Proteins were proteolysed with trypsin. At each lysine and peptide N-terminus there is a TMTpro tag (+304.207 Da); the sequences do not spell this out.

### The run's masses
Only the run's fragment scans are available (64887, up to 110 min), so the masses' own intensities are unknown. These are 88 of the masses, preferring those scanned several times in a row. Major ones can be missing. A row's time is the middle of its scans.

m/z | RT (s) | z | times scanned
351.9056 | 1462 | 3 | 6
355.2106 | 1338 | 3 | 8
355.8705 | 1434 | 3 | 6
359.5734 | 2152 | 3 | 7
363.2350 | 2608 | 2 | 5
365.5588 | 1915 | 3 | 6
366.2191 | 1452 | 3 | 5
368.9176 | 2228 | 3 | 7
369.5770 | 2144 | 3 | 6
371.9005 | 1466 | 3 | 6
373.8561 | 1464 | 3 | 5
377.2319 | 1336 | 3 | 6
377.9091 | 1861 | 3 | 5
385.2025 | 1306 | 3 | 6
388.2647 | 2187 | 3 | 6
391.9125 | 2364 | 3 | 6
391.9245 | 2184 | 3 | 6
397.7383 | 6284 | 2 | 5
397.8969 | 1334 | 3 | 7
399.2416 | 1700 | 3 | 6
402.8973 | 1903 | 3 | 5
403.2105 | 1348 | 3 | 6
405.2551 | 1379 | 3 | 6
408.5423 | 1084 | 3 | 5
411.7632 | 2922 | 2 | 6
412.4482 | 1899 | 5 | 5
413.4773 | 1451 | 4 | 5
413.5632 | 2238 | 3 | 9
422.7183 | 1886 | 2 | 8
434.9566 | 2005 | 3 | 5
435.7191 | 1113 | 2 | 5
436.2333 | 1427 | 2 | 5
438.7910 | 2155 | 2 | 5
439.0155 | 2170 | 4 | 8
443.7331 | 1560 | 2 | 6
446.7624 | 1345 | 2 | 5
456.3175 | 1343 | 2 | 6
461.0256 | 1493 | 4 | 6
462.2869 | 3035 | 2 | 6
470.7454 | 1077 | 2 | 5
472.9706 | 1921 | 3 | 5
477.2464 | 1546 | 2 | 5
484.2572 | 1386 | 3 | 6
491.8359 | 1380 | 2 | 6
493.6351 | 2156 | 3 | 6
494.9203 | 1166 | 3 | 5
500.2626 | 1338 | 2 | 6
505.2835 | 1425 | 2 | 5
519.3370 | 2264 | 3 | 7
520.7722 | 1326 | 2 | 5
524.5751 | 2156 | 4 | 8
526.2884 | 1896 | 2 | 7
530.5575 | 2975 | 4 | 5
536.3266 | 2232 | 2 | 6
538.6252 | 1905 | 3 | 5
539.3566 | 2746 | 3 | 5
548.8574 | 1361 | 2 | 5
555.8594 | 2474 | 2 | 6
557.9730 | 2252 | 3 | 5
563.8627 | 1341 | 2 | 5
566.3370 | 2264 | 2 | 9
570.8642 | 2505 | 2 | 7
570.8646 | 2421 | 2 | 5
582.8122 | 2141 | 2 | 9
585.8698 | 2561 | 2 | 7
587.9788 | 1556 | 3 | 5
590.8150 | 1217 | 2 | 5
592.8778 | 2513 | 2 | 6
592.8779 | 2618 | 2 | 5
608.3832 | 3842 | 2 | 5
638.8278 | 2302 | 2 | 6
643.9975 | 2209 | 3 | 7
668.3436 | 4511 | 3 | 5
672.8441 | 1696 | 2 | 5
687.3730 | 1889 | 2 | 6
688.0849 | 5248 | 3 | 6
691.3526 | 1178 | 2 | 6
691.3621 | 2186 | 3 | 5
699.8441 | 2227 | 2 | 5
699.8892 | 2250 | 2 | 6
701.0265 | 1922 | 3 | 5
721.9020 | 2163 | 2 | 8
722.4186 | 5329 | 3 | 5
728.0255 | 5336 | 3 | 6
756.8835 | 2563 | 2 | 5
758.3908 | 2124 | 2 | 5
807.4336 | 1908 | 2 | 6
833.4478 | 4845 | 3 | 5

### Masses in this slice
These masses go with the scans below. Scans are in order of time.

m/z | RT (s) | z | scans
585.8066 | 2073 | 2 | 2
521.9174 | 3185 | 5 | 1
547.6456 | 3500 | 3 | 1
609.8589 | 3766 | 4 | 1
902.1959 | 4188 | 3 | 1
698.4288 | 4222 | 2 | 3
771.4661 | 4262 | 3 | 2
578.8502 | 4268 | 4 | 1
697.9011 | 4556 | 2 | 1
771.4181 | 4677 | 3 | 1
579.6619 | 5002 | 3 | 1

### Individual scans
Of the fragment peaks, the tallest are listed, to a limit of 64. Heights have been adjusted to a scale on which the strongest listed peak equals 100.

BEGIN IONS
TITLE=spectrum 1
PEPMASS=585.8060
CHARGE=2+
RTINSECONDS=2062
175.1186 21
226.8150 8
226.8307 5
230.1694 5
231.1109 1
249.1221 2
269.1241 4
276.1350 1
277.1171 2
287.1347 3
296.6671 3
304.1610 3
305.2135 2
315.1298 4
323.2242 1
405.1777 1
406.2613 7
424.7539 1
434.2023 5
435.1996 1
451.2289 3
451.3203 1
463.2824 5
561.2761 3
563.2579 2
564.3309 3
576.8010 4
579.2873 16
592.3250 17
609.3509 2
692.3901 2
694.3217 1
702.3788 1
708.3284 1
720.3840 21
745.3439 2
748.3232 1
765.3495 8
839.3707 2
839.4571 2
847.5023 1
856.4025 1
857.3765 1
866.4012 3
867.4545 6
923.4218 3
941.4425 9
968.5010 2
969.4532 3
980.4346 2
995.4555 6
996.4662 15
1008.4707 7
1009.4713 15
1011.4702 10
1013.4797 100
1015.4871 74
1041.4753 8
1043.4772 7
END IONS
Peptide matches: {"TGEQFER": "99%"}
Ions assigned:
y1: 175.1186
y2: 304.1610
y3: 451.2289
y4: 579.2873
y5: 708.3284
y6: 765.3495
b1: 406.2613
b2: 463.2824
b3: 592.3250
b4: 720.3840
b5: 867.4545
y2-NH3: 287.1347
y3-NH3: 434.2023
y4-H2O: 561.2761
y6-NH3: 748.3232
b4-H2O: 702.3788
a3: 564.3309
a4: 692.3901
a5: 839.4571
parent-H2O++: 576.8010
internal GEQ: 315.1298
internal EQF: 405.1777
intact tag: 305.2135

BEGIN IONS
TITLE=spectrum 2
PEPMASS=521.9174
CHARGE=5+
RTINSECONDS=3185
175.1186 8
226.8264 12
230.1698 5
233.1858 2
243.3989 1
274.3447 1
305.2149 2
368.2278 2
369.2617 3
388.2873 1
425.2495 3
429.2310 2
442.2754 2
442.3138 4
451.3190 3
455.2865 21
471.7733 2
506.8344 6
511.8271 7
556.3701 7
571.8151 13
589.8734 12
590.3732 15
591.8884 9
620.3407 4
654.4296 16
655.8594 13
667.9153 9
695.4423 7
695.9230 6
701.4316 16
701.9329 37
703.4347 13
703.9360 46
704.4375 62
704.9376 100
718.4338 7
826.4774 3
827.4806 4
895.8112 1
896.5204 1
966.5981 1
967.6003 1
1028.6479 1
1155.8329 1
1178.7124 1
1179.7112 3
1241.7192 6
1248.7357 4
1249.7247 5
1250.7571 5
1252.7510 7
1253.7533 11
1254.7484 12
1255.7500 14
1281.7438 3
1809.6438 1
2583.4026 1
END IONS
Peptide matches: {"RSHDGLTAPAIAVEKK": "90%"}
Ions assigned:
y1: 451.3190
y2++: 442.3138
y3++: 506.8344
y4++: 556.3701
y5++: 591.8884
b5++: 429.2310
b8++: 571.8151
b9++: 620.3407
b10++: 655.8594
intact tag: 305.2149

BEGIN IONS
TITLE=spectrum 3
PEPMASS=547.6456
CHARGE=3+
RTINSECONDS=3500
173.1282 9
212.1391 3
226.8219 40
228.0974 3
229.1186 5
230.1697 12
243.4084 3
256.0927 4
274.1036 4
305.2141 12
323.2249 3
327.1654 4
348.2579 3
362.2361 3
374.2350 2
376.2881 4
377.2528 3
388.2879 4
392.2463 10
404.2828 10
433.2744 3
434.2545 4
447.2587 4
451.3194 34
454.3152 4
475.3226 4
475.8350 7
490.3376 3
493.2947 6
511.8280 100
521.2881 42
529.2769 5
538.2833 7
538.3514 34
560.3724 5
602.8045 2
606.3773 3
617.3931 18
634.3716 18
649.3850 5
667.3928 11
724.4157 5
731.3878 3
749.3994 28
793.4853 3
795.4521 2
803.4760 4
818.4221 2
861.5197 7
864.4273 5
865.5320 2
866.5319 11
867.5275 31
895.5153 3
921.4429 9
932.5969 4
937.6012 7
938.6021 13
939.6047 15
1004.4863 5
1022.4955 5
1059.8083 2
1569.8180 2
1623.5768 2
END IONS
Peptide matches: {"VVGGWNGESK": "99%"}
Ions assigned:
y1: 451.3194
y2: 538.3514
y3: 667.3928
y4: 724.4157
b1: 404.2828
b3: 560.3724
b4: 617.3931
b5: 803.4760
y3-H2O: 649.3850
a1: 376.2881
internal GES-H2O: 256.0927
internal GES: 274.1036
intact tag: 305.2141

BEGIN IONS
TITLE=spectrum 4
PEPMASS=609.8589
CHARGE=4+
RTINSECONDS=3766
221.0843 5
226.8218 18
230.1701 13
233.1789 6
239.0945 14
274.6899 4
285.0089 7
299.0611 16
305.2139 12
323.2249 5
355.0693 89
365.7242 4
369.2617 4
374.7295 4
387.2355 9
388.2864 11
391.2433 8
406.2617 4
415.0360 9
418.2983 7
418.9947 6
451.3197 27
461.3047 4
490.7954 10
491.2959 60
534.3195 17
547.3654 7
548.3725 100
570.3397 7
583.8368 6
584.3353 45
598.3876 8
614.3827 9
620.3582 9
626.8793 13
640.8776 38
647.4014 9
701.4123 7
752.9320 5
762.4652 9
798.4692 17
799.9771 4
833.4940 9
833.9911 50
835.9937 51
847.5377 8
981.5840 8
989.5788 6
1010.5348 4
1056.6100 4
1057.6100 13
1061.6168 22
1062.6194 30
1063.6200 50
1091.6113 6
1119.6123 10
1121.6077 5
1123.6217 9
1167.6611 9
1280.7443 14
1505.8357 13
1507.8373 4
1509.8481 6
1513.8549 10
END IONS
Peptide matches: {"TQITETLKDPSYK": "99%"}
Ions assigned:
y1: 451.3197
y2: 614.3827
y3: 701.4123
y4: 798.4692
b1: 406.2617
b2: 534.3195
b3: 647.4014
b8++: 762.4652
intact tag: 305.2139

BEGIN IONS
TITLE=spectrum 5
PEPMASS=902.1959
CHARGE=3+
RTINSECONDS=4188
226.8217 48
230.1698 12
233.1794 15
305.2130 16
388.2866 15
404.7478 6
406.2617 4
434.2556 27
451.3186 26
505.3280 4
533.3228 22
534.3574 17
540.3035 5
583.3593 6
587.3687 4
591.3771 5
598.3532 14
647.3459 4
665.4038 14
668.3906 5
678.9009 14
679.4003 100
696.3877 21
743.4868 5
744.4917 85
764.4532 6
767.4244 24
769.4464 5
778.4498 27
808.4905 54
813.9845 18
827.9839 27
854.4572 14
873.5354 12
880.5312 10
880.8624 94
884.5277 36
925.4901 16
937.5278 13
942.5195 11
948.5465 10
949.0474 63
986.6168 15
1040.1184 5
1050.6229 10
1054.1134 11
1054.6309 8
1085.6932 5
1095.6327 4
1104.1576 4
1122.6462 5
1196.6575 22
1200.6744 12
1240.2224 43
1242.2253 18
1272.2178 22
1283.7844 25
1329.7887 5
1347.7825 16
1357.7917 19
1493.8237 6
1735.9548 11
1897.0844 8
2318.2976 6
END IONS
Peptide matches: {"EVYASAKPTVLEPIM[+15.9949]K": "98%"}
Ions assigned:
y1: 451.3186
y2: 598.3532
y4: 808.4905
y4++: 404.7478
y5: 937.5278
y6: 1050.6229
y9: 1347.7825
b1: 434.2556
b2: 533.3228
b3: 696.3877
b4: 767.4244
b5: 854.4572
b6: 925.4901
b7: 1357.7917
b7++: 679.4003
b9++: 778.4498
b10++: 827.9839
b11++: 884.5277
b12: 1897.0844
b12++: 949.0474
b14++: 1054.1134
y2-CH4SO: 534.3574
y4-CH4SO: 744.4917
y5-CH4SO: 873.5354
y6-CH4SO: 986.6168
y9-CH4SO: 1283.7844
b9-H2O++: 769.4464
a1: 406.2617
a2: 505.3280
a3: 668.3906
parent-CH4SO+++: 880.8624
internal PTVLE: 540.3035
internal SAK: 591.3771
intact tag: 305.2130

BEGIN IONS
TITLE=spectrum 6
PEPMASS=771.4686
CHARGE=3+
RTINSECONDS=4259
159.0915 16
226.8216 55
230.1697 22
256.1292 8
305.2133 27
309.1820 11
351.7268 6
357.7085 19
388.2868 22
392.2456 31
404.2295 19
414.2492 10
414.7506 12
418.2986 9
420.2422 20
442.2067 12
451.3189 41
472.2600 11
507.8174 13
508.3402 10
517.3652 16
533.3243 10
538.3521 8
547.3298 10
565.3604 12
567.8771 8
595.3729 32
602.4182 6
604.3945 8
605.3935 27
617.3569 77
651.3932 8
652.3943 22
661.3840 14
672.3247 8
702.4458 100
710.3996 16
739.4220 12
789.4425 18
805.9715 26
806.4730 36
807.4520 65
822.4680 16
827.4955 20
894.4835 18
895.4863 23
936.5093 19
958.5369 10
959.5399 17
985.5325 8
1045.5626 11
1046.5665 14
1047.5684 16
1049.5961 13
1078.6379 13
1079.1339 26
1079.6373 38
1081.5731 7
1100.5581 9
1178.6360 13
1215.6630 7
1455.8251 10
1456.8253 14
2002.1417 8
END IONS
Peptide matches: {"DIQQFIEKPPGK": "90%"}
Ions assigned:
y1: 451.3189
y2: 508.3402
y3: 605.3935
y4: 702.4458
y4++: 351.7268
y5++: 567.8771
b1: 420.2422
b2: 533.3243
b3: 661.3840
b4: 789.4425
b5: 936.5093
b6: 1049.5961
b7: 1178.6360
b8++: 805.9715
a1: 392.2456
intact tag: 305.2133
b8++ isotope: 806.4730

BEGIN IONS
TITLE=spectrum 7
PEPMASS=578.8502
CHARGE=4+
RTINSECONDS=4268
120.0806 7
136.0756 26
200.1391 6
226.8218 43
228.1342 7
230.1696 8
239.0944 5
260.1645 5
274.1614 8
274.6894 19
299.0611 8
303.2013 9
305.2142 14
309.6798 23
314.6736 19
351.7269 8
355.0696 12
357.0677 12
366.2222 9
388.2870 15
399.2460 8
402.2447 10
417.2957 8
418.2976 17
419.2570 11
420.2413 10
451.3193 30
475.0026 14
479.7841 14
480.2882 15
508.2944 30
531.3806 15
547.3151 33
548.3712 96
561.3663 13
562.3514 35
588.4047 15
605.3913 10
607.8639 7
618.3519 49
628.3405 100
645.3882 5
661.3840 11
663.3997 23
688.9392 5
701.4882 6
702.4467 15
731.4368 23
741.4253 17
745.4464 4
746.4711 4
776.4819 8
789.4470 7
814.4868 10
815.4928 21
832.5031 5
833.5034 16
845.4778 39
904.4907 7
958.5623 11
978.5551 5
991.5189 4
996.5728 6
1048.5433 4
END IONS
The same neutral mass as scan 6, at another charge and at about the same time. Shared peaks include that scan's b1, b3, b4, y1, y3, y4 and y4++.
Peptide matches: {"DIQQFIEKPPGK": "85%", "DIQQFIEKPGPK": "5%"}
The peaks leave doubt about the order of one residue pair.
Ions assigned, taking the likeliest candidate:
y1: 451.3193
y3: 605.3913
y3++: 303.2013
y4: 702.4467
y4++: 351.7269
y7++: 688.9392
b1: 420.2413
b3: 661.3840
b4: 789.4470
immonium F: 120.0806
intact tag: 305.2142
Apparently also in the isolation window: IIGTGSYLPEQVR/3 at m/z 579.67, with y3 402.2447, b2 531.3806, b3 588.4047, y5 628.3405, y6 741.4253, b5 746.4711, b6 833.5034, y7 904.4907, y8 991.5189, b7 996.5728, y9 1048.5433

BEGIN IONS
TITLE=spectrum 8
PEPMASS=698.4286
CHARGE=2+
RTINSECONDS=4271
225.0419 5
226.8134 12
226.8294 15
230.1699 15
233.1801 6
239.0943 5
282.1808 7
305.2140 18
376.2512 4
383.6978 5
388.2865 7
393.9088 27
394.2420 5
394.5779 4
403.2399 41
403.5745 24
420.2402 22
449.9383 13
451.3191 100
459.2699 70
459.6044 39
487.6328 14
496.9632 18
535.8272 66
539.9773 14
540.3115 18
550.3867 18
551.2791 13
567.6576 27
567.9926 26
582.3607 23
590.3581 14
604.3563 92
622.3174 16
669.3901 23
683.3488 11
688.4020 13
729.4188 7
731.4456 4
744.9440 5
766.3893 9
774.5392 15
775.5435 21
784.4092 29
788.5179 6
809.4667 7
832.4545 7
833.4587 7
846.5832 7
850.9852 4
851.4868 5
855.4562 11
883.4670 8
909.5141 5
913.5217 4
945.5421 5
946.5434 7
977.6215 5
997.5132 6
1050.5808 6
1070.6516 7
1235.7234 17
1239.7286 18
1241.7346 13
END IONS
Peptide matches: {"DMAPLLK": "65%", "DMAPILK": "25%"}
Leucine and isoleucine cannot be told apart here.
Ions assigned, taking the likeliest candidate:
y1: 451.3191
y4: 774.5392
b1: 420.2402
b2: 551.2791
b3: 622.3174
b5: 832.4545
b6: 945.5421
intact tag: 305.2140

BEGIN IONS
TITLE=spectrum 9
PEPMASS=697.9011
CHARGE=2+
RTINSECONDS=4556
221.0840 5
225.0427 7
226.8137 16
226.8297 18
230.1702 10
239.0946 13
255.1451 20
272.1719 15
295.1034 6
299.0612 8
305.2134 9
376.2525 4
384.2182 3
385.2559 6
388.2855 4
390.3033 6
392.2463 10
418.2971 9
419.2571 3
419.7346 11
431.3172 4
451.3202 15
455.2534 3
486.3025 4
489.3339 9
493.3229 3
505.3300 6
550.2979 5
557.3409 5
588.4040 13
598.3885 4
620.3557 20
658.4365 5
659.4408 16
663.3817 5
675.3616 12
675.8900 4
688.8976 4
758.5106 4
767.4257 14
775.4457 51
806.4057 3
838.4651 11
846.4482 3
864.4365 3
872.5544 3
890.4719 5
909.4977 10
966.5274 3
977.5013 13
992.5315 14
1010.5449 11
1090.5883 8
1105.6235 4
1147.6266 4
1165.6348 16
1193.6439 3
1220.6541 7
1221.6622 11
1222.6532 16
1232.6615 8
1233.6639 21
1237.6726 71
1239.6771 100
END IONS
Peptide matches: {"LSDFAATLPR": "99%"}
Ions assigned:
y2: 272.1719
y3: 385.2559
y4: 486.3025
y5: 557.3409
y7: 775.4457
y8: 890.4719
y9: 977.5013
b1: 418.2971
b2: 505.3300
b3: 620.3557
b4: 767.4257
b5: 838.4651
b6: 909.4977
b7: 1010.5449
y2-NH3: 255.1451
b7-H2O: 992.5315
b8-H2O: 1105.6235
a1: 390.3033
parent-H2O++: 688.8976
intact tag: 305.2134
Apparently also in the isolation window: ALVAVNLASEEPYHNALNEK/4 at m/z 698.39, with y1 451.3202, b2 489.3339, b3 588.4040, b4 659.4408, b5 758.5106, b6 872.5544

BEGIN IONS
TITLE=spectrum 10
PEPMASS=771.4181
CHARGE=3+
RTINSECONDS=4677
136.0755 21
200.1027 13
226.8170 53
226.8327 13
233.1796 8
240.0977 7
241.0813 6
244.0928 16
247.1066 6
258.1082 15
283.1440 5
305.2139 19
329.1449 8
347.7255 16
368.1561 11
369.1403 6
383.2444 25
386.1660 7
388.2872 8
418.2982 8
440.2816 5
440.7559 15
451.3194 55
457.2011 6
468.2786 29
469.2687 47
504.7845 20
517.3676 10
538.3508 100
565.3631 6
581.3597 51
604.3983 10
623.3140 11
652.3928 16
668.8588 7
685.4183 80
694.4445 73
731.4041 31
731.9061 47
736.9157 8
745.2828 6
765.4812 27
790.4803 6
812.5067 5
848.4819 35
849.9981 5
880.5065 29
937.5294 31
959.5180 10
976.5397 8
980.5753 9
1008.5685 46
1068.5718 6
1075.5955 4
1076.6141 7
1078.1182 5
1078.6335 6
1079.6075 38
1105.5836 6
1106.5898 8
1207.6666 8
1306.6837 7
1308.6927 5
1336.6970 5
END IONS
Peptide matches: {"YLLADGAAQEQYFSK": "99%"}
Ions assigned:
y1: 451.3194
y2: 538.3508
y3: 685.4183
y4: 848.4819
y5: 976.5397
y6: 1105.5836
b1: 468.2786
b2: 581.3597
b3: 694.4445
b4: 765.4812
b5: 880.5065
b6: 937.5294
b7: 1008.5685
b8: 1079.6075
b9: 1207.6666
b10: 1336.6970
y5-NH3: 959.5180
a1: 440.2816
a7: 980.5753
internal AQ: 200.1027
internal QE-H2O: 240.0977
internal ADG: 244.0928
internal QE: 258.1082
internal AQE: 329.1449
internal QEQ-H2O: 368.1561
internal QEQ: 386.1660
internal AQEQ: 457.2011
immonium Y: 136.0755
intact tag: 305.2139
y6 isotope: 1106.5898

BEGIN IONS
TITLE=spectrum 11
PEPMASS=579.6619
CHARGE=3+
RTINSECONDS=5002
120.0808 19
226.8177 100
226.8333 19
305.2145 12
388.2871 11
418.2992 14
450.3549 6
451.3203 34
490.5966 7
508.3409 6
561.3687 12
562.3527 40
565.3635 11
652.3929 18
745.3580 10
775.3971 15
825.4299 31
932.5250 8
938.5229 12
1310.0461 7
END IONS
Peptide matches: {"LYEDLFSGGK": "99%"}
Ions assigned:
y1: 451.3203
y2: 508.3409
y3: 565.3635
y4: 652.3929
b1: 418.2992
b4: 825.4299
b5: 938.5229
immonium F: 120.0808
intact tag: 305.2145

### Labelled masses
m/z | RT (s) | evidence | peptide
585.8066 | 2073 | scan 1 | TGEQFER
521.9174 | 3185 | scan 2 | RSHDGLTAPAIAVEKK
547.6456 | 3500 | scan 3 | VVGGWNGESK
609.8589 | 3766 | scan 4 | TQITETLKDPSYK
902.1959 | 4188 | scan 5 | EVYASAKPTVLEPIM[+15.9949]K
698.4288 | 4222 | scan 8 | DMAPLLK (I or L uncertain)
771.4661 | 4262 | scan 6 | DIQQFIEKPPGK
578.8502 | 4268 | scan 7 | DIQQFIEKPPGK
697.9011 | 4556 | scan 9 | LSDFAATLPR
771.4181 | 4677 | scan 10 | YLLADGAAQEQYFSK
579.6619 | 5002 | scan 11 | LYEDLFSGGK